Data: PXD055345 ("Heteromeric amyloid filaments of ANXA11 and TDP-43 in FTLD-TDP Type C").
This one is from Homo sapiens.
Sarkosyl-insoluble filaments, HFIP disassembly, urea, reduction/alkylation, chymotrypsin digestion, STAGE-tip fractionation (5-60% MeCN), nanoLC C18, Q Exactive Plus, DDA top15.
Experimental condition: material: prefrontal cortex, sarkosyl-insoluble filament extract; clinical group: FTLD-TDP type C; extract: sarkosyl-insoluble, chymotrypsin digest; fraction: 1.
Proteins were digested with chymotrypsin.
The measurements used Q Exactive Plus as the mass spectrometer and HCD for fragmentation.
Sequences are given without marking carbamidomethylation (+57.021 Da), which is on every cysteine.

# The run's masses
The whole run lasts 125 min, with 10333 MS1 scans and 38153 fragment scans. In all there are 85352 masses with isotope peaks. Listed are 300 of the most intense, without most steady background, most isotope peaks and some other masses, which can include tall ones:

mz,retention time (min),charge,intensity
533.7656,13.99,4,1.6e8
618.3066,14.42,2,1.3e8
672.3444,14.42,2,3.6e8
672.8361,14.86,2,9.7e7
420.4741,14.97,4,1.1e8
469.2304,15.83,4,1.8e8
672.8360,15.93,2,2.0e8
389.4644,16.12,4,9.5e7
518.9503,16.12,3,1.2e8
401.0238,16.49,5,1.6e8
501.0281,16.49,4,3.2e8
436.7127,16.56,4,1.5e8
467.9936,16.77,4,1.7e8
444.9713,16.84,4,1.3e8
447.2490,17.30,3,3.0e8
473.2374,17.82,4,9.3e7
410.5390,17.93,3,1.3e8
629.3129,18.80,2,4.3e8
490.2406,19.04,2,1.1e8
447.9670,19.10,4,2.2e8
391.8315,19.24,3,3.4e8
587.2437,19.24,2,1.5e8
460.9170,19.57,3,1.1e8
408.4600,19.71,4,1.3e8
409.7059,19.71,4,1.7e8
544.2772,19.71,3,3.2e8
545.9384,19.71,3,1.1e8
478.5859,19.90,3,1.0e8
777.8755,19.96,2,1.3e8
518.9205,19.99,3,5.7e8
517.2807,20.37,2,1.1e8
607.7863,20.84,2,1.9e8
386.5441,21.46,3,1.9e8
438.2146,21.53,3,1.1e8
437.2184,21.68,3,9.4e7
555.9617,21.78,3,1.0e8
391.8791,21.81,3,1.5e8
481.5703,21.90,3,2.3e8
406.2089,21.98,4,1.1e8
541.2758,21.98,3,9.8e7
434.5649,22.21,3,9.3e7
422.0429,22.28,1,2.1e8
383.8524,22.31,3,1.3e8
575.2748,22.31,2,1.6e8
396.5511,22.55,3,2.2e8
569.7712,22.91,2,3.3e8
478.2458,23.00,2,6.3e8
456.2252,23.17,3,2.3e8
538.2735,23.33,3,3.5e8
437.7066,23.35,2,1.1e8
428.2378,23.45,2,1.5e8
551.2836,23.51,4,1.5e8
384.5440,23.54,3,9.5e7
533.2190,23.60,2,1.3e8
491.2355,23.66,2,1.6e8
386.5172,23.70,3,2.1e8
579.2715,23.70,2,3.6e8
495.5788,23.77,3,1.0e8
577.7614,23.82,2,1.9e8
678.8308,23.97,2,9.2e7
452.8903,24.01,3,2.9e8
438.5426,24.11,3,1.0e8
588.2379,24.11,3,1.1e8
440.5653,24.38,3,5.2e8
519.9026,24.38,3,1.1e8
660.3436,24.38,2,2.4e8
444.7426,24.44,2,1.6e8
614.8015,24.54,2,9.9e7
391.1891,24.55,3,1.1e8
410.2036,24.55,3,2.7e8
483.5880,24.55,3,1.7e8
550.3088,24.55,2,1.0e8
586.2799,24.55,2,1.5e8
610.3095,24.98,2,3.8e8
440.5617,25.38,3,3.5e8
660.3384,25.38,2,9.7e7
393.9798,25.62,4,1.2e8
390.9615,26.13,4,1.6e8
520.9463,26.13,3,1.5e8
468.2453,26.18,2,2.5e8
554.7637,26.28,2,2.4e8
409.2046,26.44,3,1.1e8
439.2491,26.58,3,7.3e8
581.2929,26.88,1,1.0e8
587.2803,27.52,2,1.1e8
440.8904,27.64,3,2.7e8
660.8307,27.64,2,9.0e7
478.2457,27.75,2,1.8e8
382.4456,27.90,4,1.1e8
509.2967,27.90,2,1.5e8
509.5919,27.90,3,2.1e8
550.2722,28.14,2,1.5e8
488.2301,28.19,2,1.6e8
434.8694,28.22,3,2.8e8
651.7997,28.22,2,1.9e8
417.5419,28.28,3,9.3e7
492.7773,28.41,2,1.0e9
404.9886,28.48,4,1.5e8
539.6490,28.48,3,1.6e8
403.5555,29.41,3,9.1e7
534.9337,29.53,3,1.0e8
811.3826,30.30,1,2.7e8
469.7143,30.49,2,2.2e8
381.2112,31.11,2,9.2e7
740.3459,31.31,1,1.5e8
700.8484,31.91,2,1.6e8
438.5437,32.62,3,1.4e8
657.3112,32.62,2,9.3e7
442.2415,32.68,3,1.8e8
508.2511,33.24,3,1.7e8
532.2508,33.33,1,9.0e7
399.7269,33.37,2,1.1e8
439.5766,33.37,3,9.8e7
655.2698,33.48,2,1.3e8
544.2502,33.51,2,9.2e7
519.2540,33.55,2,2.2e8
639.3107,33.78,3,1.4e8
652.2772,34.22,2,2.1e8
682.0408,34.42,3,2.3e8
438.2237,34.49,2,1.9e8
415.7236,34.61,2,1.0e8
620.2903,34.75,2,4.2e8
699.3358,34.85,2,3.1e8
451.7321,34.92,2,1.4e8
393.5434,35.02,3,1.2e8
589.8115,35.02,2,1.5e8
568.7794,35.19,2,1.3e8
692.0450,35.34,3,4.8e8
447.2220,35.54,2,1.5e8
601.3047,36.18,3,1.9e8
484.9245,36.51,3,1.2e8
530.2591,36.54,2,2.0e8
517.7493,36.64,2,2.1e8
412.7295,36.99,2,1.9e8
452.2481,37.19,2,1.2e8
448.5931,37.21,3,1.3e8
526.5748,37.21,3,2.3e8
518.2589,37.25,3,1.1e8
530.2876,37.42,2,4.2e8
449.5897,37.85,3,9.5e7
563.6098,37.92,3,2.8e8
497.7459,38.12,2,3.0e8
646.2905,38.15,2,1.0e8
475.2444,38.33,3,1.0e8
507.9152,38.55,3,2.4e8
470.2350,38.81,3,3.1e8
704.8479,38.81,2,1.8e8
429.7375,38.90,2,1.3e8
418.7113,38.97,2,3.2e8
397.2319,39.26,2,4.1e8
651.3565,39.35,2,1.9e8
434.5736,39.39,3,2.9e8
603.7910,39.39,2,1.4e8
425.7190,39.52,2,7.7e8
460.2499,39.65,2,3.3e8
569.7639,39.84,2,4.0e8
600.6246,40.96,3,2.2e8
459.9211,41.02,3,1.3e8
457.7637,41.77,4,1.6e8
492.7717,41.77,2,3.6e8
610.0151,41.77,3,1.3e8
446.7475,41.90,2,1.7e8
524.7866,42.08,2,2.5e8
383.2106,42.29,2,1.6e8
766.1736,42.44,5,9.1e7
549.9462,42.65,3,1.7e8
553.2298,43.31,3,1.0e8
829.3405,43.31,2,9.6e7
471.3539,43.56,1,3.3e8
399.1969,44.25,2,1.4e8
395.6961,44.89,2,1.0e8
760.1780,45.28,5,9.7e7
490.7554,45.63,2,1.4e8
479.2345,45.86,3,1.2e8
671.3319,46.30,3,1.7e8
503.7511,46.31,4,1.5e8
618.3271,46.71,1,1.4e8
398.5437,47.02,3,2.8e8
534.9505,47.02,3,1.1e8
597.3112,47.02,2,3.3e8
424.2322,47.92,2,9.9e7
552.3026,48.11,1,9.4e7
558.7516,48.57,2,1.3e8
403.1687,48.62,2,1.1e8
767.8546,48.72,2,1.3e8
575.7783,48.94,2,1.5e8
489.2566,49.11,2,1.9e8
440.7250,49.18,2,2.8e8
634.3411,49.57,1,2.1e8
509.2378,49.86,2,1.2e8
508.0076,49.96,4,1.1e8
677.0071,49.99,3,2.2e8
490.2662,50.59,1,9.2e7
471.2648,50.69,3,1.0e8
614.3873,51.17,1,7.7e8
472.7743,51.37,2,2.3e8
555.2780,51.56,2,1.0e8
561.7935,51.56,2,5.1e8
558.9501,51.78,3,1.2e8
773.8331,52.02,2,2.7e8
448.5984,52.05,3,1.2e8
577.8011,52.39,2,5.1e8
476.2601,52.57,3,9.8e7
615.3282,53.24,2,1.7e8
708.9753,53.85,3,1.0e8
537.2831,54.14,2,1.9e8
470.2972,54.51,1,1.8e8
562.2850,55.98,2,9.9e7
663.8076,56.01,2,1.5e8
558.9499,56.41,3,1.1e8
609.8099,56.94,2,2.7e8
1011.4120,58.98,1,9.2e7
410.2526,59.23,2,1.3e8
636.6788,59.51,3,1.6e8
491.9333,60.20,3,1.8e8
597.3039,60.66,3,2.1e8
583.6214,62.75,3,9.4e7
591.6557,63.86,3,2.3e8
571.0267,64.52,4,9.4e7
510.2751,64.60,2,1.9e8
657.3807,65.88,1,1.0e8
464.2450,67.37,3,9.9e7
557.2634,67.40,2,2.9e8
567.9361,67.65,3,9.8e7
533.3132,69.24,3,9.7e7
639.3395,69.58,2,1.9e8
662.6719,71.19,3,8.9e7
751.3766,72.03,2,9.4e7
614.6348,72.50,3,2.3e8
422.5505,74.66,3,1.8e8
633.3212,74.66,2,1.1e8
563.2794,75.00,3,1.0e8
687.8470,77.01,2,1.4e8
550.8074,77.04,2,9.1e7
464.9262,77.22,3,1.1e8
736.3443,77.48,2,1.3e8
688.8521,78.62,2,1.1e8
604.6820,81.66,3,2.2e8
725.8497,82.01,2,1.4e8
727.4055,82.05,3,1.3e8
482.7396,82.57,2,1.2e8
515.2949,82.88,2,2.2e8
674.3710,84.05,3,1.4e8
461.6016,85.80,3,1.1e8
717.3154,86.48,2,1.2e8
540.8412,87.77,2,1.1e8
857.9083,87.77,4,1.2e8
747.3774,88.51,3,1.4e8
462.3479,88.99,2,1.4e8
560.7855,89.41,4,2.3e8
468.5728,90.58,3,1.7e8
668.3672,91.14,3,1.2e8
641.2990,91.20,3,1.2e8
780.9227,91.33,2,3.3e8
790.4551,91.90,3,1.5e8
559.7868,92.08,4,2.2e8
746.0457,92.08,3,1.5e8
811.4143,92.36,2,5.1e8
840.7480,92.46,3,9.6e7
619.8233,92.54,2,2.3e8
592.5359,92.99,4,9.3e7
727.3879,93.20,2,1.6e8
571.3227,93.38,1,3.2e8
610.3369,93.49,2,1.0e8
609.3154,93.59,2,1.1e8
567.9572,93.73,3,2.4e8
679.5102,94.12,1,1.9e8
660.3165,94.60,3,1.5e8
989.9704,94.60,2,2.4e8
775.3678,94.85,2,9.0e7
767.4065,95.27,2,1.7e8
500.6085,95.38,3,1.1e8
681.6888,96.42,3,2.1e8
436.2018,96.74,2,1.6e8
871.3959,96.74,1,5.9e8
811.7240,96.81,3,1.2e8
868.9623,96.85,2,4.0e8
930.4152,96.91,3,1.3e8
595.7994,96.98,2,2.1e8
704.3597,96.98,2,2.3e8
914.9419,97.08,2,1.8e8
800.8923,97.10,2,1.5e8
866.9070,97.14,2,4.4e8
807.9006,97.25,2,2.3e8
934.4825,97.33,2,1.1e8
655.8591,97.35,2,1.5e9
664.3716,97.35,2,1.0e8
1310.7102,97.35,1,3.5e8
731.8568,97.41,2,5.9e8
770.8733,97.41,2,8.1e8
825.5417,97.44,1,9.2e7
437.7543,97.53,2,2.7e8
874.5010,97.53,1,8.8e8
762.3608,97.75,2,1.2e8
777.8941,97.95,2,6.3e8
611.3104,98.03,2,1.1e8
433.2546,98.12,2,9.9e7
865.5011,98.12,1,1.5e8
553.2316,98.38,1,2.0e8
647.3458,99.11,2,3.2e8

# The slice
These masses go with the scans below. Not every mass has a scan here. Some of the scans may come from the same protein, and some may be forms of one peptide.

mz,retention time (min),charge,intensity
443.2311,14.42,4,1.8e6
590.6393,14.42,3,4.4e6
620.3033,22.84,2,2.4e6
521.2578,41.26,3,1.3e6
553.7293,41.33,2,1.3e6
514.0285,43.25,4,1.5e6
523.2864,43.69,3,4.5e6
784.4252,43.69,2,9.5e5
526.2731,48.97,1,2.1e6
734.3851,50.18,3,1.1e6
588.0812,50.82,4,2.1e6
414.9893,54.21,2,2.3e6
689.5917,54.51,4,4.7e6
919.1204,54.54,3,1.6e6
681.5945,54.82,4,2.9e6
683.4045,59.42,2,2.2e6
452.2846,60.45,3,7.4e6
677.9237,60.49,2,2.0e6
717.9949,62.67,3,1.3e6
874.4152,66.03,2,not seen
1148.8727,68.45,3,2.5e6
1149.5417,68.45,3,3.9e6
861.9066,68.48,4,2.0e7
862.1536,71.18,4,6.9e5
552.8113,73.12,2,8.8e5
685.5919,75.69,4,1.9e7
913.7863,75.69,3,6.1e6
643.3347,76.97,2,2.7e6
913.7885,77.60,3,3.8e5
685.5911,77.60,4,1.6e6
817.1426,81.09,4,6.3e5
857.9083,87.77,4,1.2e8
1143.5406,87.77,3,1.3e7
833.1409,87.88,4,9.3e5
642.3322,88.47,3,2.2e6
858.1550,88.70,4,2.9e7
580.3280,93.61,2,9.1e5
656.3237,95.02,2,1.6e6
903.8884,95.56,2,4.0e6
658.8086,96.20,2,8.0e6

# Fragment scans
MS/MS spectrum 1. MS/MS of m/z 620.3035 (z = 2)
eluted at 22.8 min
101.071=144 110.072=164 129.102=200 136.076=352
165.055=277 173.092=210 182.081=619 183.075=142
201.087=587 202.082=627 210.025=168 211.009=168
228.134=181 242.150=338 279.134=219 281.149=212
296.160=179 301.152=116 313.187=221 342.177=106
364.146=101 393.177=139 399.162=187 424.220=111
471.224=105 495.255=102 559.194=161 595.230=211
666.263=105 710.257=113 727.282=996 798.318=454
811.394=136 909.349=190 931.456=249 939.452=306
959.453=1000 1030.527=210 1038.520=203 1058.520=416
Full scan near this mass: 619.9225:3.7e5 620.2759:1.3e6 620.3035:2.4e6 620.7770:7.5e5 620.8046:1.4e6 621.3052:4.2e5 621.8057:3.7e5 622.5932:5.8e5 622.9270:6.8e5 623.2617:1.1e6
Marked peaks:
101.07 Q immonium
136.08 Y immonium
182.08 y1
202.08 b2
281.15 y2
301.15 b3
342.18 internal NVQ
471.22 b9-H2O 2+
811.39 y7
931.46 a9
939.45 y8
959.45 b9
1030.53 a10
1038.52 y9
1058.52 b10
ID: SNVQERSSAVY 99%
From: Neuronal cell adhesion molecule (NRCAM, Q92823)

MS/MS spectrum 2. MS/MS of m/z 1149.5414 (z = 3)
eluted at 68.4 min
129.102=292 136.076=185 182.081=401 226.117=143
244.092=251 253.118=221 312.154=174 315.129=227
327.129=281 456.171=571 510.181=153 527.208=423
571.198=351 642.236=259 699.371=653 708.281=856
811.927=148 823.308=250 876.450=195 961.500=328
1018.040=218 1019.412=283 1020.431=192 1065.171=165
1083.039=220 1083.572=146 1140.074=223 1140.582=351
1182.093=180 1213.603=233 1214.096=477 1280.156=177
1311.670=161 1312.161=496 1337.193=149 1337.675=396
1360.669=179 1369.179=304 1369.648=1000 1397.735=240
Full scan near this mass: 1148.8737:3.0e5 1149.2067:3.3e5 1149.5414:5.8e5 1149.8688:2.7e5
Marked peaks:
136.08 Y immonium
182.08 y1
226.12 internal PQ
244.09 internal DQ
253.12 y2
312.15 internal PVD
315.13 internal QEG
327.13 internal PDN
456.17 internal PDNE
527.21 internal PDNEA
699.37 b13 2+
708.28 y6
811.93 b15 2+
823.31 y7
876.45 b16 2+
961.50 b18 2+
1018.04 b19 2+
1140.07 b21 2+
1140.58 b21 2+ isotope
1213.60 b22 2+
1214.10 b22 2+ isotope
1369.18 b25 2+
1397.74 b13
ID: VKKDQLGKNEEGAPQEGILEDM(+15.99)PVDPDNEAY via the M+2 peak 90%
From: Alpha-synuclein (SNCA, P37840)

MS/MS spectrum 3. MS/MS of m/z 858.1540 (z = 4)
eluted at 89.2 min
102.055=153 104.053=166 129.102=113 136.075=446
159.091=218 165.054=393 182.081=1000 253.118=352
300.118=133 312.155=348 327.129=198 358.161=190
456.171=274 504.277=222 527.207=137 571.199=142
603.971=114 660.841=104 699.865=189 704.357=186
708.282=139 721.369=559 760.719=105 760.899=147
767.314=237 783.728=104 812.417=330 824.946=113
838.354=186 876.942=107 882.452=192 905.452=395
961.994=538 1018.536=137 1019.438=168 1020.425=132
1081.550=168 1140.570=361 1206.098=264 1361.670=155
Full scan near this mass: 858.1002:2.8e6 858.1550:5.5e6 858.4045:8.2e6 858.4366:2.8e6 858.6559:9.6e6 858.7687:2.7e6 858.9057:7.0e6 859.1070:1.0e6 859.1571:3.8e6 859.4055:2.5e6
Marked peaks:
102.06 E immonium
104.05 M immonium
136.08 Y immonium
182.08 y1
253.12 y2
312.16 internal PVD
327.13 internal PDN
358.16 internal LED
456.17 internal PDNE
527.21 internal PDNEA
603.97 b17 3+
699.87 b13 2+
708.28 y6
760.72 b21 3+
812.42 b15 2+
876.94 b16 2+
905.45 b17 2+
961.99 b18 2+
1018.54 b19 2+
1019.44 y9
1140.57 b21 2+
1206.10 b22 2+
1361.67 b25 2+
ID: VKKDQLGKN(+0.98)EEGAPQEGILEDMPVDPDNEAY 55%; alternatively VKKDQ(+0.98)LGKNEEGAPQEGILEDMPVDPDNEAY 15%
The doubt is over which residue is modified.
From: Alpha-synuclein (SNCA, P37840), if the peptide is right

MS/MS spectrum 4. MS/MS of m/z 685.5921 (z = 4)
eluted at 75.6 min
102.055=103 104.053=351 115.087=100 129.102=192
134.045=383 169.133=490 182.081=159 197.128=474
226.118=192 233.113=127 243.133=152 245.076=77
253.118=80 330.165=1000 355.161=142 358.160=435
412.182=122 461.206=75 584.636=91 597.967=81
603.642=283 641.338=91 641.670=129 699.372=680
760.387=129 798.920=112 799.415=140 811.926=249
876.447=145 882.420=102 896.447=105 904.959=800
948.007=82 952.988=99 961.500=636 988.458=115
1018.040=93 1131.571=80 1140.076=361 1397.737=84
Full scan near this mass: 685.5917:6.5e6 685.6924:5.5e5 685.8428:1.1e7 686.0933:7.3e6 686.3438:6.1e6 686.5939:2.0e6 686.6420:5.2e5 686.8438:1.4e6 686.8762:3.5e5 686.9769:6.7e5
Marked peaks:
102.06 E immonium
104.05 M immonium
134.05 y1
169.13 internal PV-CO
197.13 internal PV
226.12 internal PQ
233.11 y2
243.13 internal LE
245.08 internal ED
330.17 y3
355.16 internal PQE
358.16 internal LED
412.18 internal PQEG
461.21 y4
584.64 b16 3+
603.64 b17 3+
641.34 b18 3+
641.67 b18 3+ isotope
699.37 b13 2+
760.39 b21 3+
811.93 b15 2+
876.45 b16 2+
896.45 b17-NH3 2+
904.96 b17 2+
952.99 b18-NH3 2+
961.50 b18 2+
988.46 y9
1018.04 b19 2+
1131.57 b21-NH3 2+
1140.08 b21 2+
1397.74 b13
ID: VKKDQLGKNEEGAPQEGILEDMPVD 90%
From: Alpha-synuclein (SNCA, P37840)

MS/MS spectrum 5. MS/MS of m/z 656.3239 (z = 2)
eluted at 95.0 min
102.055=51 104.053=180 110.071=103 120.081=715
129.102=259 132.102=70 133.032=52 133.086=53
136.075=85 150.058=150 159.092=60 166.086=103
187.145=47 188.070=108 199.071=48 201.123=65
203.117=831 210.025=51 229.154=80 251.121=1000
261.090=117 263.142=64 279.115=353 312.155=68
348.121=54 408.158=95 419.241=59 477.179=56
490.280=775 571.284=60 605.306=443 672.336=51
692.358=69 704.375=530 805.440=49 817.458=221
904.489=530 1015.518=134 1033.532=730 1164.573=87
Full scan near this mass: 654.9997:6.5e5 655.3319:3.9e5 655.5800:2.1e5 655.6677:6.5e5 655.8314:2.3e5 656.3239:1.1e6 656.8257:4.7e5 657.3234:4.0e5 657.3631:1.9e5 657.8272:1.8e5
Marked peaks:
102.06 E immonium
104.05 M immonium
120.08 F immonium
132.10 y1
201.12 internal SL
251.12 a2
261.09 internal ME
263.14 y2
279.12 b2
348.12 internal MES
408.16 b3
419.24 y3
477.18 b4-H2O
490.28 y4
605.31 y5
704.38 y6
817.46 y7
904.49 y8
1015.52 y9-H2O
1033.53 y9
1164.57 y10
ID: FMESLVDARML 99%
From: Liprin-alpha-3 (PPFIA3, O75145)

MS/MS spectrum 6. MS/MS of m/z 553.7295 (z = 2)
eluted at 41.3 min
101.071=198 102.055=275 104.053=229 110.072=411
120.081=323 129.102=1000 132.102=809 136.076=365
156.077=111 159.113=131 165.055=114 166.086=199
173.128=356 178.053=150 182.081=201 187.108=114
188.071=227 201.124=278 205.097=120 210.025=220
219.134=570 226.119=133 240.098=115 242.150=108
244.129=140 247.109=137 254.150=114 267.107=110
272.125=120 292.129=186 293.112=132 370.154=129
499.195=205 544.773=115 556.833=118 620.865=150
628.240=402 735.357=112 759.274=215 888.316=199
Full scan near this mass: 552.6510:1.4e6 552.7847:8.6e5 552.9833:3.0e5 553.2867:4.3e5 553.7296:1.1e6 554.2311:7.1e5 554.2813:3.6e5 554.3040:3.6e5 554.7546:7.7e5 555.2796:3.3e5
Marked peaks:
102.06 E immonium
104.05 M immonium
110.07 H immonium
132.10 y1
201.12 y2-H2O
205.10 a2
219.13 y2
370.15 b3
499.20 b4
628.24 b5
759.27 b6
888.32 b7
ID: MTHEEMESL 95%
From: Liprin-alpha-3 (PPFIA3, O75145)

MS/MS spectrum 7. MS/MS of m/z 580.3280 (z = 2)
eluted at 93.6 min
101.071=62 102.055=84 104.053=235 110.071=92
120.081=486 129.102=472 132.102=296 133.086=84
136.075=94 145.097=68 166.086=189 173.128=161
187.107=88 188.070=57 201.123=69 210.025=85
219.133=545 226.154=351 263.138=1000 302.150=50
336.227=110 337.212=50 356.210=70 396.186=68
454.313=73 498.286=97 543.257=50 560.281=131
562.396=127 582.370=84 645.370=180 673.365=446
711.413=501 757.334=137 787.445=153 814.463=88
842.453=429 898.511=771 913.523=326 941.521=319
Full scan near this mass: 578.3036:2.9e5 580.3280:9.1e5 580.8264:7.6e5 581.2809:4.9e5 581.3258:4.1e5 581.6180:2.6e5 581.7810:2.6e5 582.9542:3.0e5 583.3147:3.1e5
Marked peaks:
101.07 Q immonium
102.06 E immonium
104.05 M immonium
132.10 y1
201.12 y2-H2O
219.13 y2
356.21 b6 2+
454.31 b4
582.37 b5
711.41 b6
814.46 a7
842.45 b7
913.52 a8
941.52 b8
ID: RLAIQEMVSL 99%
From: Liprin-alpha-3 (PPFIA3, O75145) (or a close relative)

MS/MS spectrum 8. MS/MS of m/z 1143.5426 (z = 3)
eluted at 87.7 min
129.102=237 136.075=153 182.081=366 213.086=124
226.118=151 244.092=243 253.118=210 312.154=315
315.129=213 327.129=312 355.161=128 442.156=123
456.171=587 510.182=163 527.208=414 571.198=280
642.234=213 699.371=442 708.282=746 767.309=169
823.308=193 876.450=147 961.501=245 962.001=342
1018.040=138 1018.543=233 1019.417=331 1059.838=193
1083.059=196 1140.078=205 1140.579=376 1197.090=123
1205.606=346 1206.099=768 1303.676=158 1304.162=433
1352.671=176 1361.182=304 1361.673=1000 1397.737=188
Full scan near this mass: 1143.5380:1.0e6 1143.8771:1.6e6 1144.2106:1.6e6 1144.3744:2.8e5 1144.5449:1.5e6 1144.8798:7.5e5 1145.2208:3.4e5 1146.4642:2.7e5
Relative to scan 4, the neutral mass is about 689.27 Da heavier. Shared peaks include scan 4's b13, b13 2+, b16 2+, b18 2+, b19 2+ and b21 2+. Moved by the same mass: scan 4's y1 to 823.31 (y7 here).
Marked peaks:
136.08 Y immonium
182.08 y1
226.12 internal GAP
253.12 y2
312.15 internal PVD
315.13 internal QEG
327.13 internal PDN
355.16 internal PQE
442.16 internal DPDN
456.17 internal PDNE
527.21 internal PDNEA
699.37 b13 2+
708.28 y6
823.31 y7
876.45 b16 2+
961.50 b18 2+
962.00 b18 2+ isotope
1018.04 b19 2+
1018.54 b19 2+ isotope
1140.08 b21 2+
1140.58 b21 2+ isotope
1197.09 b22-NH3 2+
1205.61 b22 2+
1206.10 b22 2+ isotope
1361.18 b25 2+
1397.74 b13
ID: VKKDQLGKNEEGAPQEGILEDMPVDPDNEAY 90%
From: Alpha-synuclein (SNCA, P37840)

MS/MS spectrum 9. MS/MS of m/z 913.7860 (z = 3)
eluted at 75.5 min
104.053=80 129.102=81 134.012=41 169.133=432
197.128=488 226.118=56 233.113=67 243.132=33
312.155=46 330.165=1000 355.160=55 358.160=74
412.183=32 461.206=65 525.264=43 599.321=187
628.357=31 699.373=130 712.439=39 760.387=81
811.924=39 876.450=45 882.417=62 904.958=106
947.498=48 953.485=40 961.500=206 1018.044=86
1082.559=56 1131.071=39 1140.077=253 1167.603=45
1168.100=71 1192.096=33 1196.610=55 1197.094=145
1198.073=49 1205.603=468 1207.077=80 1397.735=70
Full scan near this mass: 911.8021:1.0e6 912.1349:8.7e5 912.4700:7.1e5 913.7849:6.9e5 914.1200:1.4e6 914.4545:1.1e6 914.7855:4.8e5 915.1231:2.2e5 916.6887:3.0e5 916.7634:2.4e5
The same neutral mass as scan 4, in a different charge state and at about the same time. Recurring here: that scan's b16 2+, b17 2+, b18 2+, b19 2+, b21 2+, y2, y3 and y4.
Marked peaks:
104.05 M immonium
169.13 internal PV-CO
197.13 internal PV
226.12 internal PQ
233.11 y2
243.13 internal LE
312.16 y3-H2O
330.17 y3
355.16 internal PQE
358.16 internal LED
412.18 internal PQEG
461.21 y4
525.26 internal PQEGI
699.37 b13 2+
712.44 b6
811.92 b15 2+
876.45 b16 2+
904.96 b17 2+
961.50 b18 2+
1018.04 b19 2+
1082.56 b20 2+
1131.07 b21-H2O 2+
1140.08 b21 2+
1197.09 b22-NH3 2+
1205.60 b22 2+
1397.74 b13
ID: VKKDQLGKNEEGAPQEGILEDMPVD 90%
From: Alpha-synuclein (SNCA, P37840)

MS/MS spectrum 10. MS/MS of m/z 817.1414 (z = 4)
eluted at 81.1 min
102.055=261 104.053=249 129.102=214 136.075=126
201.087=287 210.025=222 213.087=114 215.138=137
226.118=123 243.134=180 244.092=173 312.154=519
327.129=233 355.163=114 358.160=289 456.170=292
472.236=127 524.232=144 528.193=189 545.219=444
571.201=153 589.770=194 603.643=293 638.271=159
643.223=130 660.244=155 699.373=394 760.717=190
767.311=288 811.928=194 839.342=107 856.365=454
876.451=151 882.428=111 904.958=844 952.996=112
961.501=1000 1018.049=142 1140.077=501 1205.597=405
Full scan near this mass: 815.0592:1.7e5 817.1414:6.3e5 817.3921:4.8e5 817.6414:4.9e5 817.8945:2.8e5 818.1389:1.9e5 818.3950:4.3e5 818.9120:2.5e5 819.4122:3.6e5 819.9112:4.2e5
Against scan 8, the neutral mass is about 163.07 Da lighter. Shared peaks include scan 8's b13 2+, b16 2+, b18 2+, b19 2+, b21 2+ and b22 2+. Moved by the same mass: scan 8's y6 to 545.22 (y5 here), y7 to 660.24 (y6 here).
Marked peaks:
102.06 E immonium
104.05 M immonium
201.09 y2-H2O
213.09 internal DP
215.14 internal LE-CO
226.12 internal PQ
243.13 internal LE
244.09 internal DQ
312.15 internal PVD
327.13 internal PDN
355.16 internal PQE
358.16 internal LED
456.17 internal PDNE
524.23 internal PVDPD
528.19 y5-NH3
545.22 y5
603.64 b17 3+
643.22 y6-NH3
660.24 y6
699.37 b13 2+
811.93 b15 2+
839.34 y8-NH3
856.37 y8
876.45 b16 2+
904.96 b17 2+
953.00 b18-NH3 2+
961.50 b18 2+
1018.05 b19 2+
1140.08 b21 2+
1205.60 b22 2+
ID: VKKDQLGKNEEGAPQEGILEDMPVDPDNEA 90%
From: Alpha-synuclein (SNCA, P37840)

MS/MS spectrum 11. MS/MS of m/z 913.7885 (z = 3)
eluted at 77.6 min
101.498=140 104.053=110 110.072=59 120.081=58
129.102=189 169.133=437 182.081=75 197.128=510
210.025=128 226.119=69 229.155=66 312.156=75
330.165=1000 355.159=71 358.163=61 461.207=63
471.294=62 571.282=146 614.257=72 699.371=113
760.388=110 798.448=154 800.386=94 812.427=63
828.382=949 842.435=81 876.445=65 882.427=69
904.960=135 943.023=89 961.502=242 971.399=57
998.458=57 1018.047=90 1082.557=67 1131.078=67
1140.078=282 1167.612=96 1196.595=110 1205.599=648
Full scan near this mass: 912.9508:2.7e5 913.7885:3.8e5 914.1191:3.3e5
Same neutral mass as scan 4, at another charge, but 2 min later. The peaks in common include that scan's b13 2+, b16 2+, b17 2+, b18 2+, b19 2+, b21 2+, y3 and y4.
Marked peaks:
104.05 M immonium
169.13 internal PV-CO
197.13 internal PV
226.12 internal PQ
312.16 y3-H2O
330.17 y3
355.16 internal PQE
358.16 internal LED
461.21 y4
471.29 b4
699.37 b13 2+
876.45 b16 2+
904.96 b17 2+
961.50 b18 2+
1018.05 b19 2+
1082.56 b20 2+
1131.08 b21-H2O 2+
1140.08 b21 2+
1196.60 b22-H2O 2+
1205.60 b22 2+
ID: VKKDQLGKNEEGAPQEGILEDMPVD 90%
From: Alpha-synuclein (SNCA, P37840)

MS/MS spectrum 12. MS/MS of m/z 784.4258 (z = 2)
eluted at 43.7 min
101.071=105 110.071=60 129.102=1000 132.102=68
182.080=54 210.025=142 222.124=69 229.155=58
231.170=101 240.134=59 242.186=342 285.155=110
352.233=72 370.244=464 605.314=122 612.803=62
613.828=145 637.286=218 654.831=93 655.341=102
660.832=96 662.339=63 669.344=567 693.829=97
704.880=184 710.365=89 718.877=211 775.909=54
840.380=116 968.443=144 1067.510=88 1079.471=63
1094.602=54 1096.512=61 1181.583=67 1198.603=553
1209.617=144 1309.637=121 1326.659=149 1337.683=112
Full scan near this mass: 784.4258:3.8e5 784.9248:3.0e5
Marked peaks:
101.07 Q immonium
132.10 y1
231.17 y2
242.19 b2
352.23 b3-H2O
370.24 b3
605.31 b10 2+
654.83 y11-H2O 2+
660.83 b11-NH3 2+
669.34 b11 2+
710.37 b12-NH3 2+
718.88 b12 2+
775.91 precursor-NH3 2+
1094.60 b9
1181.58 y10-NH3
1198.60 y10
1209.62 b10
1309.64 y11-NH3
1326.66 y11
1337.68 b11
ID: IKQPIRENDDQVL 99%
From: DmX-like protein 1 (DMXL1, Q9Y485)

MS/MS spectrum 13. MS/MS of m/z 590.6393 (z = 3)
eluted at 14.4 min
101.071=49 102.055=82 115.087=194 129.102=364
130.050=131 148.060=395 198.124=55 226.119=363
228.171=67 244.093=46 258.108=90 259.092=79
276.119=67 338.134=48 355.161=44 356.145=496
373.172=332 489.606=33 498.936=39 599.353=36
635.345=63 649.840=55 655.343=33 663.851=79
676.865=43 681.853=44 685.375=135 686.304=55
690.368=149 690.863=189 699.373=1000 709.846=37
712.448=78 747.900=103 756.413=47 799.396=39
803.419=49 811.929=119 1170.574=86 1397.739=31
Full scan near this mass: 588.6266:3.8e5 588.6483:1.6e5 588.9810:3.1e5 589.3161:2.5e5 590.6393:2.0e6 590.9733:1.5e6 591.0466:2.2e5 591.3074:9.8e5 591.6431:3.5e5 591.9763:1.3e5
Compared with scan 9, the neutral mass is about 969.44 Da lighter. Shared peaks include that scan's b13, b13 2+ and b15 2+.
Marked peaks:
101.07 Q immonium
102.06 E immonium
130.05 y1-H2O
148.06 y1
198.12 internal PQ-CO
226.12 internal PQ
228.17 b2
244.09 internal DQ
258.11 y2-H2O
259.09 y2-NH3
276.12 y2
355.16 y3-H2O
356.15 y3-NH3
373.17 y3
599.35 b5
635.35 b11 2+
655.34 b12-NH3 2+
663.85 b12 2+
690.37 b13-H2O 2+
690.86 b13-NH3 2+
699.37 b13 2+
747.90 b14 2+
803.42 b15-NH3 2+
811.93 b15 2+
1397.74 b13
ID: VKKDQLGKNEEGAPQE 99%
From: Alpha-synuclein (SNCA, P37840)

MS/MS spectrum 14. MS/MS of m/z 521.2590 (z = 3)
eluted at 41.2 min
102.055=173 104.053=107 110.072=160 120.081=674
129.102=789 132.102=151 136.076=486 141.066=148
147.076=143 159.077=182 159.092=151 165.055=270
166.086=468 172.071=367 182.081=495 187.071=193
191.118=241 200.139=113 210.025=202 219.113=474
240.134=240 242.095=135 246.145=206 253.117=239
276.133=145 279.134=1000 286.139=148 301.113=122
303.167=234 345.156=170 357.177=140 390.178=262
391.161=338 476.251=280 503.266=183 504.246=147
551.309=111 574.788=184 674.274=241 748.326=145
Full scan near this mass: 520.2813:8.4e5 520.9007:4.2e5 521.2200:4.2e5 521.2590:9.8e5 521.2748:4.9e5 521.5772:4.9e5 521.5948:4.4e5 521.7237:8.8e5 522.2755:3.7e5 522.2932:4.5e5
Marked peaks:
102.06 E immonium
136.08 Y immonium
147.08 y2-NH3 2+
159.08 a2
182.08 y1
187.07 b2
301.11 b3
574.79 y9 2+
748.33 y6-NH3
ID: ADNILRNPNDEKY 90%
From: Peptide-N(4)-(N-acetyl-beta-glucosaminyl)asparagine amidase (NGLY1, Q96IV0)

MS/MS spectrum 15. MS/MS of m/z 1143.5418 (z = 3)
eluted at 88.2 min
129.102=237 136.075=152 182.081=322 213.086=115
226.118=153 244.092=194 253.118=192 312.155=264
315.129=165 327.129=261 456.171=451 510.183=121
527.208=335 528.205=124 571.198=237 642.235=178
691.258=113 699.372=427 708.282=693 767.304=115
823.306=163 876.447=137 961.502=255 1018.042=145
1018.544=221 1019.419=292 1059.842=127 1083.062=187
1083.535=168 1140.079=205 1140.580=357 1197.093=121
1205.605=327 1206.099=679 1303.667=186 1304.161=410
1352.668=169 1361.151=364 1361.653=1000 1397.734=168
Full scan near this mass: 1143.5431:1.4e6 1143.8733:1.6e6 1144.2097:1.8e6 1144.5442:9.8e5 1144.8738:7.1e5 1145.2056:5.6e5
Same precursor as scan 8. The peaks in common include that scan's b18 2+, b19 2+, b21 2+, b22 2+, y1, y2, y6 and y7.
Marked peaks:
136.08 Y immonium
182.08 y1
213.09 internal DP
226.12 internal PQ
244.09 internal DQ
253.12 y2
312.16 internal PVD
315.13 internal QEG
327.13 internal PDN
456.17 internal PDNE
527.21 internal PDNEA
691.26 y6-NH3
699.37 b13 2+
708.28 y6
823.31 y7
876.45 b16 2+
961.50 b18 2+
1018.04 b19 2+
1018.54 b19 2+ isotope
1019.42 y9
1140.08 b21 2+
1140.58 b21 2+ isotope
1197.09 b22-NH3 2+
1205.61 b22 2+
1206.10 b22 2+ isotope
1303.67 b24 2+
1304.16 b24 2+ isotope
1352.67 b25-NH3 2+
1397.73 b13
ID: VKKDQLGKNEEGAPQEGILEDMPVDPDNEAY 90%
From: Alpha-synuclein (SNCA, P37840)

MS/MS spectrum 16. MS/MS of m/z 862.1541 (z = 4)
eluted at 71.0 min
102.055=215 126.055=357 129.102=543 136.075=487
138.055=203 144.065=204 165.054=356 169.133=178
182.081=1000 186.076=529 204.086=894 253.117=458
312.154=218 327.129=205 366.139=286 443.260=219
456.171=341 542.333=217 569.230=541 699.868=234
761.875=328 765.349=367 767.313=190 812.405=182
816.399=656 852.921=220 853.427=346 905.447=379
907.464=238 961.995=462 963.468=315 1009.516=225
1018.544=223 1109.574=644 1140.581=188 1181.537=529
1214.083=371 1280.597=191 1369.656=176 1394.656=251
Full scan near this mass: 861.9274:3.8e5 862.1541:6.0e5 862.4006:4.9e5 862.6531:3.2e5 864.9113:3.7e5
Compared with scan 8, the neutral mass is about 16.98 Da heavier. Shared peaks include that scan's y1 and y2. Shifted by that mass, divided by the ion's charge: scan 8's b22 2+ to 1214.08, b25 2+ to 1369.66.
Marked peaks:
102.06 E immonium
136.08 Y immonium
182.08 y1
253.12 y2
312.15 internal PVD
327.13 internal PDN
456.17 internal PDNE
699.87 b13 2+
812.41 b15 2+
905.45 b17 2+
962.00 b18 2+
1009.52 b19-H2O 2+
1018.54 b19 2+
1140.58 b21 2+
1214.08 b22 2+
1369.66 b25 2+
ID: VKKDQLGKN(+0.98)EEGAPQEGILEDM(+15.99)PVDPDNEAY 60%; alternatively VKKDQ(+0.98)LGKNEEGAPQEGILEDM(+15.99)PVDPDNEAY 20%; alternatively VKKDQLGKNEEGAPQ(+0.98)EGILEDM(+15.99)PVDPDNEAY 5%
The doubt is over which residue is modified.
From: Alpha-synuclein (SNCA, P37840)

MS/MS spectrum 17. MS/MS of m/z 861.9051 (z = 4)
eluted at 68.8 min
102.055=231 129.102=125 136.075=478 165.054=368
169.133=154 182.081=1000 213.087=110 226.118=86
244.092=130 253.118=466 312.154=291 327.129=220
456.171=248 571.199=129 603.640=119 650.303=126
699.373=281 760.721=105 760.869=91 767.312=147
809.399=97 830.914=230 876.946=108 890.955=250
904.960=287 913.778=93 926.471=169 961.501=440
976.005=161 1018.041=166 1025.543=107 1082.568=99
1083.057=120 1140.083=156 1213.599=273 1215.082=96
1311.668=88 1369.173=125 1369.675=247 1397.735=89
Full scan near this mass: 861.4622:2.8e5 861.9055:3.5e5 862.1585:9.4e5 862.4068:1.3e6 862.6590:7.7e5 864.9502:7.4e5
Compared with scan 8, this peptide measures about 15.99 Da heavier. Shared peaks include scan 8's b13, b13 2+, b18 2+, b19 2+, b21 2+, y1 and y2. Moved by the same mass, divided by the ion's charge: scan 8's b22 2+ to 1213.60, b25 2+ to 1369.17.
Marked peaks:
102.06 E immonium
136.08 Y immonium
182.08 y1
213.09 internal DP
226.12 internal PQ
244.09 internal DQ
253.12 y2
312.15 internal PVD
327.13 internal PDN
456.17 internal PDNE
603.64 b17 3+
699.37 b13 2+
809.40 b22 3+
904.96 b17 2+
961.50 b18 2+
1018.04 b19 2+
1082.57 b20 2+
1140.08 b21 2+
1213.60 b22 2+
1311.67 b24 2+
1369.17 b25 2+
1369.68 b25 2+ isotope
1397.74 b13
ID: VKKDQLGKNEEGAPQEGILEDM(+15.99)PVDPDNEAY 90%
From: Alpha-synuclein (SNCA, P37840)

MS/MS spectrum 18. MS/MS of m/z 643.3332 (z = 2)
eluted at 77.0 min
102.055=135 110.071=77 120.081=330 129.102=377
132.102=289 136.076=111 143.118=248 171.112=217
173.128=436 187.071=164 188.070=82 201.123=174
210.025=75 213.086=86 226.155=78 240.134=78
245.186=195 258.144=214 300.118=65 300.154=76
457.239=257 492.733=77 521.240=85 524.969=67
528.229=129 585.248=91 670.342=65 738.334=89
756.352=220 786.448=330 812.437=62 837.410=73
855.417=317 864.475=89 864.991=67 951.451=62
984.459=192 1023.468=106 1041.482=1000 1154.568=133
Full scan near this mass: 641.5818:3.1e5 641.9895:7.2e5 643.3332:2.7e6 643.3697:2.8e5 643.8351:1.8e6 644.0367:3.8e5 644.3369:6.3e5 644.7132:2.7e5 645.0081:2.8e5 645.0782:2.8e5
Marked peaks:
102.06 E immonium
132.10 y1
143.12 internal GL-CO
171.11 internal GL
187.07 internal EG
213.09 internal PD
240.13 b2-H2O
245.19 y2
258.14 b2
300.12 internal PDS
300.15 internal EGL
457.24 b4
492.73 b9 2+
521.24 b10 2+
528.23 internal PDSVE
585.25 internal PDSVEG
738.33 b7-H2O
756.35 b7
837.41 b8-H2O
855.42 b8
984.46 b9
1023.47 b10-H2O
1041.48 b10
1154.57 b11
ID: KEQAPDSVEGLL 99%
From: CYFIP-related Rac1 interactor A (CYRIA, Q9H0Q0)

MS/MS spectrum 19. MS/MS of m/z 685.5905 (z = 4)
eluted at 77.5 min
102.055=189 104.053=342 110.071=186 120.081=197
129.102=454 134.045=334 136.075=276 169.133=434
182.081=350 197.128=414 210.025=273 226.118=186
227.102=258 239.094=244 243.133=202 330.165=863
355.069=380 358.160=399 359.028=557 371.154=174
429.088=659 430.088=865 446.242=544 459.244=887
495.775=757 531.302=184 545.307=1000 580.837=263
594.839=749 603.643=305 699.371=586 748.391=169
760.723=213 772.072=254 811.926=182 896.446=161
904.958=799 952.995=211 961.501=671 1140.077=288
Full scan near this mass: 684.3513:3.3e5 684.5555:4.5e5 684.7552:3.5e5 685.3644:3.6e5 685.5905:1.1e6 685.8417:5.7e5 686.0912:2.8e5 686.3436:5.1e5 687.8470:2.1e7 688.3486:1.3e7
The same neutral mass as scan 9, at another charge, but 2 min later. Recurring here: that scan's b13 2+, b15 2+, b17 2+, b18 2+, b21 2+ and y3.
Marked peaks:
102.06 E immonium
104.05 M immonium
134.05 y1
226.12 internal GAP
330.17 y3
358.16 internal LED
603.64 b17 3+
699.37 b13 2+
811.93 b15 2+
896.45 b17-NH3 2+
904.96 b17 2+
953.00 b18-NH3 2+
961.50 b18 2+
1140.08 b21 2+
ID: VKKDQLGKNEEGAPQEGILEDMPVD 90%
From: Alpha-synuclein (SNCA, P37840)

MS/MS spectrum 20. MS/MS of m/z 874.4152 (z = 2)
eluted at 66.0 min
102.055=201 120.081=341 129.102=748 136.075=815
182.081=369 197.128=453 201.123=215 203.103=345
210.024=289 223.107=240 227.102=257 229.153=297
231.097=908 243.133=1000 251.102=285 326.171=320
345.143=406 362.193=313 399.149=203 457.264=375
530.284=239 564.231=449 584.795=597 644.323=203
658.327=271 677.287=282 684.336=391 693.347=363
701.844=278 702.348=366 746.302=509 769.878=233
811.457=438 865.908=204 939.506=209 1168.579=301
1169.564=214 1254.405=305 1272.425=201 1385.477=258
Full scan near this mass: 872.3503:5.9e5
Marked peaks:
120.08 F immonium
136.08 Y immonium
182.08 y1
345.14 y2
530.28 b4
584.80 b10 2+
658.33 b11 2+
701.84 b12 2+
702.35 b12 2+ isotope
811.46 b7
939.51 b8
1168.58 b10
ID: KMRNPAIQNDFSYY via the M+1 peak 99%
From: CYFIP-related Rac1 interactor A (CYRIA, Q9H0Q0)

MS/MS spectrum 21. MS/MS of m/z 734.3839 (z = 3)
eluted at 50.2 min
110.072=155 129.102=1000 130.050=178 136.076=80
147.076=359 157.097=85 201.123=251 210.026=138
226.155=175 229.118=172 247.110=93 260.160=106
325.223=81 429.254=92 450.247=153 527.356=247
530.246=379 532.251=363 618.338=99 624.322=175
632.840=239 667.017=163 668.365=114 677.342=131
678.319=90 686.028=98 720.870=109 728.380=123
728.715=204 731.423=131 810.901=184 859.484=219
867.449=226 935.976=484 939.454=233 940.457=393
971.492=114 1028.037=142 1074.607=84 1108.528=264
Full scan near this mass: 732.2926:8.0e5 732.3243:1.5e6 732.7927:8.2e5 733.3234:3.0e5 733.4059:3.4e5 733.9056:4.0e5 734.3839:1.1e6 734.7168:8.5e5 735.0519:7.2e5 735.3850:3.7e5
Marked peaks:
110.07 H immonium
130.05 y1-NH3
147.08 y1
157.10 b3-H2O 2+
260.16 y2
450.25 b4-H2O
618.34 y5
624.32 y16 3+
667.02 y17 3+
728.38 precursor-H2O 3+
728.72 precursor-NH3 3+
731.42 y6
810.90 y14 2+
859.48 y7
867.45 y15 2+
935.98 y16 2+
939.45 b8
971.49 b17 2+
1028.04 b18 2+
1074.61 y9
ID: TTKHLNDESTSKQIRAMLQ 99%
From: CYFIP-related Rac1 interactor A (CYRIA, Q9H0Q0)

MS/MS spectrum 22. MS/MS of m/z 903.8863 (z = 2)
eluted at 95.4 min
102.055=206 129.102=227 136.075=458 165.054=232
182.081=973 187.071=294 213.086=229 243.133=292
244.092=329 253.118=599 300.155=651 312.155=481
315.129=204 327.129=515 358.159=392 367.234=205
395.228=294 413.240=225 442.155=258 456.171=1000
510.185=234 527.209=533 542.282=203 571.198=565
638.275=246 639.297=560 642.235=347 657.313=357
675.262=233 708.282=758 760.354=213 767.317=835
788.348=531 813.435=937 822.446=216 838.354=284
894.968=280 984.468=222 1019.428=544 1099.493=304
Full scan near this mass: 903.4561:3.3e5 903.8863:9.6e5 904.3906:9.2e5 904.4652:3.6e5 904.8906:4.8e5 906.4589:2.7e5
Against scan 15, the neutral mass is about 1621.85 Da lighter. The peaks in common include that scan's y1, y2, y6 and y9.
Marked peaks:
102.06 a1
136.08 Y immonium
182.08 y1
187.07 b2
213.09 internal DP
243.13 internal LE
244.09 internal NE
253.12 y2
300.16 b3
312.16 internal PVD
315.13 internal NEA
327.13 internal PDN
358.16 internal LED
395.23 b4-H2O
413.24 b4
442.16 internal DPDN
456.17 internal PDNE
527.21 internal PDNEA
542.28 b5
638.28 internal PVDPDN
639.30 b6-H2O
657.31 b6
708.28 y6
760.35 a7
788.35 b7
984.47 b9
1019.43 y9
1099.49 b10
ID: EGILEDMPVDPDNEAY 99%
From: Alpha-synuclein (SNCA, P37840)

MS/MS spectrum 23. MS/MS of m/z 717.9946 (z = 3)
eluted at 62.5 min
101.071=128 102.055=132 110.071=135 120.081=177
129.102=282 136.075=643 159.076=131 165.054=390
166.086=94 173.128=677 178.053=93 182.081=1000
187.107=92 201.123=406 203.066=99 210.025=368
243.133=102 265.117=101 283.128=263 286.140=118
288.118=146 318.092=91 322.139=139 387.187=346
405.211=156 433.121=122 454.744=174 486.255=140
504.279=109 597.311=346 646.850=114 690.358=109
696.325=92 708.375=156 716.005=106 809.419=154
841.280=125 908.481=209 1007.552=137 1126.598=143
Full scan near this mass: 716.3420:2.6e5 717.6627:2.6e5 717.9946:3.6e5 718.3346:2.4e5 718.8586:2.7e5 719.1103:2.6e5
Marked peaks:
110.07 H immonium
136.08 Y immonium
159.08 internal GT
173.13 a2
182.08 y1
187.11 internal VS
201.12 b2
203.07 internal SD
265.12 y2-H2O
283.13 y2
286.14 internal VAD
318.09 internal SDD
322.14 y3-H2O
405.21 b7 2+
433.12 internal SDDD
454.74 b8 2+
504.28 b9 2+
597.31 b11 2+
646.85 b12 2+
690.36 b13 2+
696.33 b6
809.42 b7
841.28 y8-H2O
908.48 b8
1007.55 b9
ID: TVDKDHLVVADVSDDDSGTY via the M+1 peak 99%
From: Neuronal cell adhesion molecule (NRCAM, Q92823)

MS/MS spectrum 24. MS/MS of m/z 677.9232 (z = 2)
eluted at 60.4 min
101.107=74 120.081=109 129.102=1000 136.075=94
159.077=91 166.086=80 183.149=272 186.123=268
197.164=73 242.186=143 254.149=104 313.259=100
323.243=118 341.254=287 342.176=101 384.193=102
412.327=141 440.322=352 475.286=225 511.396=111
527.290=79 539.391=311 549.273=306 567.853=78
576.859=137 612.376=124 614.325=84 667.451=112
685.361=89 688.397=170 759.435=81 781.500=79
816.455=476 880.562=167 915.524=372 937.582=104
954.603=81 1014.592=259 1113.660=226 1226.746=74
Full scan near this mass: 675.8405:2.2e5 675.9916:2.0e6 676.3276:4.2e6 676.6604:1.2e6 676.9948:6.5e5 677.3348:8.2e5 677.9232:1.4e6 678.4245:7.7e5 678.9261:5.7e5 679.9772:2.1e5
Marked peaks:
101.11 a1
159.08 internal SA
186.12 internal GK
242.19 b2
313.26 a3
323.24 b3-H2O
341.25 b3
412.33 a4
440.32 b4
475.29 y5
511.40 a5
539.39 b5
567.85 b13-H2O 2+
576.86 b13 2+
612.38 b14 2+
667.45 b7
688.40 y8
759.44 y9
816.46 y10
880.56 b10
915.52 y11
937.58 b11
1014.59 y12
1113.66 y13
1226.75 y14
ID: KLVVVGAGGVGKSAL 99%
From: GTPase KRas (KRAS, P01116) (or a close relative)

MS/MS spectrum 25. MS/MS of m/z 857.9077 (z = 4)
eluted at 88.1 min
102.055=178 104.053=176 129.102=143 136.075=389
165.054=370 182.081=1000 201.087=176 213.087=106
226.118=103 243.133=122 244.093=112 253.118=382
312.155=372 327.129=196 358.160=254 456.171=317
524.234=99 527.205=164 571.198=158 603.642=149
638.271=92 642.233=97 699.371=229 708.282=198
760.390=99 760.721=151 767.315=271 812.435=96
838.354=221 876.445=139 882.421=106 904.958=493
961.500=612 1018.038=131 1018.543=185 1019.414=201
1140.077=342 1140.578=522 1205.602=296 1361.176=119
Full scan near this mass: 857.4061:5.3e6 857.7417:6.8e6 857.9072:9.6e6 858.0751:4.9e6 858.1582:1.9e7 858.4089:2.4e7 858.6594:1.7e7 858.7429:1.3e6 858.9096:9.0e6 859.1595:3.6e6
Same neutral mass as scan 15, at another charge and at about the same time. Recurring here: that scan's b16 2+, b18 2+, b19 2+, b21 2+, b22 2+, y1, y2 and y6.
Marked peaks:
102.06 E immonium
104.05 M immonium
136.08 Y immonium
182.08 y1
201.09 internal EA
213.09 internal DP
226.12 internal PQ
243.13 internal LE
244.09 internal DQ
253.12 y2
312.16 internal PVD
327.13 internal PDN
358.16 internal LED
456.17 internal PDNE
524.23 internal PVDPD
527.21 internal PDNEA
603.64 b17 3+
699.37 b13 2+
708.28 y6
760.39 b21 3+
760.72 b21 3+ isotope
876.45 b16 2+
904.96 b17 2+
961.50 b18 2+
1018.04 b19 2+
1018.54 b19 2+ isotope
1140.08 b21 2+
1140.58 b21 2+ isotope
1205.60 b22 2+
1361.18 b25 2+
ID: VKKDQLGKNEEGAPQEGILEDMPVDPDNEAY 90%
From: Alpha-synuclein (SNCA, P37840)

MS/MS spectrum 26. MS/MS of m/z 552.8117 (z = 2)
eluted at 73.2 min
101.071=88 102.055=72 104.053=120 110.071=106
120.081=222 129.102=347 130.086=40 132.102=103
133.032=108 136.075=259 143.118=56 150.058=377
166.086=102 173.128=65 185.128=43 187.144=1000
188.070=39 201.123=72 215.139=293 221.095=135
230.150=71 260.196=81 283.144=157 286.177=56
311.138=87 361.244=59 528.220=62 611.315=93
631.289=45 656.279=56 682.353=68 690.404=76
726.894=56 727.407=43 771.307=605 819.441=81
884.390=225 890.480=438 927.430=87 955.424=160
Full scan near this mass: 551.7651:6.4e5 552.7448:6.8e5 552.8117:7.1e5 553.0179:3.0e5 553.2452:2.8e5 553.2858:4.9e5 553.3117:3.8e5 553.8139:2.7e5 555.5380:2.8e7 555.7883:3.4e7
Marked peaks:
102.06 E immonium
132.10 y1
187.14 a2
215.14 b2
260.20 y2
286.18 b3
361.24 y3
631.29 b6
690.40 y6
819.44 y7
890.48 y8
ID: TLAESELTKL 99%
From: Rho guanine nucleotide exchange factor 12 (ARHGEF12, Q9NZN5)

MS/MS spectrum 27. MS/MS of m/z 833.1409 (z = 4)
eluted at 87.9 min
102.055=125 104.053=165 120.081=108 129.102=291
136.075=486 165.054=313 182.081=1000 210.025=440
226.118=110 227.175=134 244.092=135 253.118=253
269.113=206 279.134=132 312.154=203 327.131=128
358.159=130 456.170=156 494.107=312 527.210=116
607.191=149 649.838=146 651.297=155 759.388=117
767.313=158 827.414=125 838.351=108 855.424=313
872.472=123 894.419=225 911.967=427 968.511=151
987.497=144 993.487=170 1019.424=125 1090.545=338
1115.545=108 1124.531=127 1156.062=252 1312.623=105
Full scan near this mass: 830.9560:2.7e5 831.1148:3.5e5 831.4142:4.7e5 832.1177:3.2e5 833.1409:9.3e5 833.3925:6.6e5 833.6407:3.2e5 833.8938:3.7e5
Against scan 25, the neutral mass is about 99.07 Da lighter. Shared peaks include scan 25's y1 and y2. Moved by the same mass, divided by the ion's charge: that scan's b13 2+ to 649.84 (b12 2+ here), b17 2+ to 855.42 (b16 2+ here), b18 2+ to 911.97 (b17 2+ here), b19 2+ to 968.51 (b18 2+ here), b21 2+ to 1090.55 (b20 2+ here).
Marked peaks:
102.06 E immonium
104.05 M immonium
129.10 b2 2+
136.08 Y immonium
182.08 y1
226.12 internal PQ
227.18 internal IL
244.09 internal DQ
253.12 y2
312.15 internal PVD
327.13 internal PDN
358.16 internal LED
456.17 internal PDNE
527.21 internal PDNEA
649.84 b12 2+
855.42 b16 2+
911.97 b17 2+
968.51 b18 2+
1019.42 y9
1090.55 b20 2+
1156.06 b21 2+
ID: KKDQLGKNEEGAPQEGILEDMPVDPDNEAY 90%
From: Alpha-synuclein (SNCA, P37840)

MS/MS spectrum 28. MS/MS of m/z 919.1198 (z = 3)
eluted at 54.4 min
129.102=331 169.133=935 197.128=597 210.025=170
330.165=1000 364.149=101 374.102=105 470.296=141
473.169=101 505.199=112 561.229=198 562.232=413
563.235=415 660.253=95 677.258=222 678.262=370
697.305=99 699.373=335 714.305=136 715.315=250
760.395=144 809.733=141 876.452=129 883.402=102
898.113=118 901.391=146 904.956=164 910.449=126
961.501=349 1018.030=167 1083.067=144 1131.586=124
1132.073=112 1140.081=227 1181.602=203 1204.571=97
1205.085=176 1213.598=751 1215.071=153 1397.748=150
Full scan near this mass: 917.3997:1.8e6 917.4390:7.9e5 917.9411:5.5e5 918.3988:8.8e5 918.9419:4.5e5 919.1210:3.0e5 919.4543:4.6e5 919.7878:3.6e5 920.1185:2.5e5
Compared with scan 11, this peptide measures about 15.99 Da heavier. The peaks in common include scan 11's b13 2+, b16 2+, b17 2+, b18 2+, b19 2+, b21 2+ and y3. Shifted by that mass, divided by the ion's charge: scan 11's b22 2+ to 1213.60.
Marked peaks:
330.17 y3
505.20 internal LEDM(+15.99)
699.37 b13 2+
876.45 b16 2+
904.96 b17 2+
961.50 b18 2+
1018.03 b19 2+
1140.08 b21 2+
1205.09 b22-NH3 2+
1213.60 b22 2+
1397.75 b13
ID: VKKDQLGKNEEGAPQEGILEDM(+15.99)PVD 90%
From: Alpha-synuclein (SNCA, P37840)

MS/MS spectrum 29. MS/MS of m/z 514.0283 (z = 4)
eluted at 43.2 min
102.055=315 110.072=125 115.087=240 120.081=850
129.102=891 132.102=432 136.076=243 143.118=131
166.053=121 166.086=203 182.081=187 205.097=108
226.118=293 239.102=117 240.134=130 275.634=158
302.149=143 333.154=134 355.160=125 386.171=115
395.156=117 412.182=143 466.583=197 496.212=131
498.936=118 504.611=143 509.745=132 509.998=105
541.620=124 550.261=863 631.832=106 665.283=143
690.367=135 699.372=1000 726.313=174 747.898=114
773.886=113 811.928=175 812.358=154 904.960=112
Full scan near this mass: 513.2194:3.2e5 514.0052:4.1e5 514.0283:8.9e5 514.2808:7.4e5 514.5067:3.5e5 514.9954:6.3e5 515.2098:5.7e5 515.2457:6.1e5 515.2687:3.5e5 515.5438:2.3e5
Relative to scan 13, the neutral mass is about 283.19 Da heavier. The peaks in common include scan 13's b13 2+, b14 2+ and b15 2+.
Marked peaks:
102.06 E immonium
132.10 y1
226.12 internal GAP
355.16 internal PQE
412.18 internal PQEG
466.58 b13 3+
498.94 b14 3+
541.62 b15 3+
690.37 b13-H2O 2+
699.37 b13 2+
747.90 b14 2+
811.93 b15 2+
904.96 b17 2+
ID: VKKDQLGKNEEGAPQEGIL 90%
From: Alpha-synuclein (SNCA, P37840)

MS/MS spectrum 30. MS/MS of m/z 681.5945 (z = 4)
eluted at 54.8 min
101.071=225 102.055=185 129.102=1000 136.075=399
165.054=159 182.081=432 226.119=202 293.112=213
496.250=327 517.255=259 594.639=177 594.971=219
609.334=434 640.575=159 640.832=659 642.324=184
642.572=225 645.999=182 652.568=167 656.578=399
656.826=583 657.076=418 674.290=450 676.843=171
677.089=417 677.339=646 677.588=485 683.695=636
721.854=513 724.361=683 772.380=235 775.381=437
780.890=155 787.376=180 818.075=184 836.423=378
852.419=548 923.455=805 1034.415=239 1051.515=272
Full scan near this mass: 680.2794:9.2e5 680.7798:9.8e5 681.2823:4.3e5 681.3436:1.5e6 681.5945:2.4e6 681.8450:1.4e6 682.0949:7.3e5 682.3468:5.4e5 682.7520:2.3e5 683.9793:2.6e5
Marked peaks:
101.07 Q immonium
129.10 a2
136.08 Y immonium
182.08 y1
496.25 y4
517.26 y9-H2O 2+
609.33 y5
640.83 y11 2+
642.32 y22 4+
642.57 y22 4+ isotope
646.00 y17 3+
656.58 y23 4+
656.83 y23 4+ isotope
657.08 y23 4+ 2nd isotope
674.29 b6
676.84 precursor-H2O 4+
677.09 precursor-NH3 4+
677.34 precursor-NH3 4+ isotope
677.59 precursor-NH3 4+ 2nd isotope
683.70 y18 3+
721.85 b13 2+
724.36 y6
772.38 b14 2+
775.38 y20 3+
787.38 b7
818.08 y21 3+
836.42 b15 2+
852.42 y7
923.46 y8
1051.52 y9
ID: VGNKCDLPSRTVDTKQAQDLARSY via the M+1 peak 99%
From: GTPase KRas (KRAS, P01116)

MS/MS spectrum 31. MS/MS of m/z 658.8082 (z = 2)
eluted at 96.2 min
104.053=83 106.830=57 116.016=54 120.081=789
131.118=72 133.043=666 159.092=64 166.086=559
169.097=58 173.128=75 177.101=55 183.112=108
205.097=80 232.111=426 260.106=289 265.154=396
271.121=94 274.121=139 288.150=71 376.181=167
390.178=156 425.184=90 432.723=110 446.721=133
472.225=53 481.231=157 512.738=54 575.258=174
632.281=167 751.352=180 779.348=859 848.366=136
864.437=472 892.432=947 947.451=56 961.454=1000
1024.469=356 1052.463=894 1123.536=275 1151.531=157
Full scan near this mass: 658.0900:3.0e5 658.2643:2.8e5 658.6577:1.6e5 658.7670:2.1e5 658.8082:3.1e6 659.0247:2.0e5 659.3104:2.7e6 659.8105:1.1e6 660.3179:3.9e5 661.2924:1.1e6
Marked peaks:
104.05 M immonium
120.08 F immonium
133.04 C(cam) immonium
166.09 y1
177.10 internal GF-CO
205.10 internal GF
232.11 internal CV-CO
260.11 internal CV
265.15 y2
271.12 b2-NH3
274.12 internal LC
288.15 b2
390.18 b7 2+
425.18 y3
446.72 b8 2+
575.26 b5
632.28 b6
751.35 a7
779.35 b7
864.44 a8
892.43 b8
1024.47 a9
1052.46 b9
1123.54 a10
1151.53 b10
ID: MRTGEGFLCVF 99%
From: GTPase KRas (KRAS, P01116) (or a close relative)

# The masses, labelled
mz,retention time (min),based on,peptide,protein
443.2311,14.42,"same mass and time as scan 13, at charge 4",VKKDQLGKNEEGAPQE,SNCA
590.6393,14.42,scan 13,VKKDQLGKNEEGAPQE,SNCA
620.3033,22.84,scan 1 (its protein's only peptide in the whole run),SNVQERSSAVY,NRCAM (rests on one peptide)
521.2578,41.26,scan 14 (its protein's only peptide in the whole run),ADNILRNPNDEKY,NGLY1 (rests on one peptide)
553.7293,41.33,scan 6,MTHEEMESL,PPFIA3
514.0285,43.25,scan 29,VKKDQLGKNEEGAPQEGIL,SNCA
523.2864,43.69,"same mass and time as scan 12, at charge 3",IKQPIRENDDQVL,DMXL1
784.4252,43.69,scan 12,IKQPIRENDDQVL,DMXL1
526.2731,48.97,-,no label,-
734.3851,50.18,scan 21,TTKHLNDESTSKQIRAMLQ,CYRIA
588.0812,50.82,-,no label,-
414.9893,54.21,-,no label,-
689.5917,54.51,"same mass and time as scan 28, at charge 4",VKKDQLGKNEEGAPQEGILEDM(+15.99)PVD,SNCA
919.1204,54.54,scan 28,VKKDQLGKNEEGAPQEGILEDM(+15.99)PVD,SNCA
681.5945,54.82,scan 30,VGNKCDLPSRTVDTKQAQDLARSY via the M+1 peak,KRAS
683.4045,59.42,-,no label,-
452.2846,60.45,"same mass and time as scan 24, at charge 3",KLVVVGAGGVGKSAL,KRAS (or a close relative)
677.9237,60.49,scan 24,KLVVVGAGGVGKSAL,KRAS (or a close relative)
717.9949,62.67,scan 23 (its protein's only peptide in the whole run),TVDKDHLVVADVSDDDSGTY via the M+1 peak,NRCAM (rests on one peptide)
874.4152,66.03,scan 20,KMRNPAIQNDFSYY via the M+1 peak,CYRIA
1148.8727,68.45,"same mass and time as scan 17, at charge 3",VKKDQLGKNEEGAPQEGILEDM(+15.99)PVDPDNEAY,SNCA
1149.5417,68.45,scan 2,VKKDQLGKNEEGAPQEGILEDM(+15.99)PVDPDNEAY via the M+2 peak,SNCA
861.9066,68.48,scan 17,VKKDQLGKNEEGAPQEGILEDM(+15.99)PVDPDNEAY,SNCA
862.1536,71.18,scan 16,VKKDQLGKN(+0.98)EEGAPQEGILEDM(+15.99)PVDPDNEAY (site uncertain),SNCA
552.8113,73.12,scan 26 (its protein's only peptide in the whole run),TLAESELTKL,ARHGEF12 (rests on one peptide)
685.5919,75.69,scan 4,VKKDQLGKNEEGAPQEGILEDMPVD,SNCA
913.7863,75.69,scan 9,VKKDQLGKNEEGAPQEGILEDMPVD,SNCA
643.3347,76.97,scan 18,KEQAPDSVEGLL,CYRIA
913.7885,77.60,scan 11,VKKDQLGKNEEGAPQEGILEDMPVD,SNCA
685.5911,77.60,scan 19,VKKDQLGKNEEGAPQEGILEDMPVD,SNCA
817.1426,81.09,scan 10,VKKDQLGKNEEGAPQEGILEDMPVDPDNEA,SNCA
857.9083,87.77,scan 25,VKKDQLGKNEEGAPQEGILEDMPVDPDNEAY,SNCA
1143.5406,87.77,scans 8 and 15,VKKDQLGKNEEGAPQEGILEDMPVDPDNEAY,SNCA
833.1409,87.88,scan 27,KKDQLGKNEEGAPQEGILEDMPVDPDNEAY,SNCA
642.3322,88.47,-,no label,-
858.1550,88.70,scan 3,VKKDQLGKN(+0.98)EEGAPQEGILEDMPVDPDNEAY (uncertain),"SNCA, if the peptide is right"
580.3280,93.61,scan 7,RLAIQEMVSL,PPFIA3 (or a close relative)
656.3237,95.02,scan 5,FMESLVDARML,PPFIA3
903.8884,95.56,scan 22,EGILEDMPVDPDNEAY,SNCA
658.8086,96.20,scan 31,MRTGEGFLCVF,KRAS (or a close relative)

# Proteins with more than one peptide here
- Scans 1 and 23: 2 peptides of Neuronal cell adhesion molecule (NRCAM, Q92823). These scans cover residues 420-430 and 595-614 of its 1304 residues.
- Scans 2, 4, 8, 9, 10, 11, 13, 15, 16, 17, 19, 22, 25, 27, 28 and 29: 7 peptides of Alpha-synuclein (SNCA, P37840). These scans cover residues 95-125 of its 140 residues. Scan 3 may belong here too.
- Scans 5, 6 and 7: 3 peptides of Liprin-alpha-3 (PPFIA3, O75145). These scans cover residues 895-904, 922-930 and 974-984 of its 1194 residues. 1 of the peptides could also come from a close relative.
- Scans 18, 20 and 21: 3 peptides of CYFIP-related Rac1 interactor A (CYRIA, Q9H0Q0). These scans cover residues 145-158, 288-299 and 305-323 of its 323 residues.
- Scans 24, 30 and 31: 3 peptides of GTPase KRas (KRAS, P01116). These scans cover residues 5-19, 72-82 and 114-137 of its 189 residues. 2 of the peptides could also come from a close relative.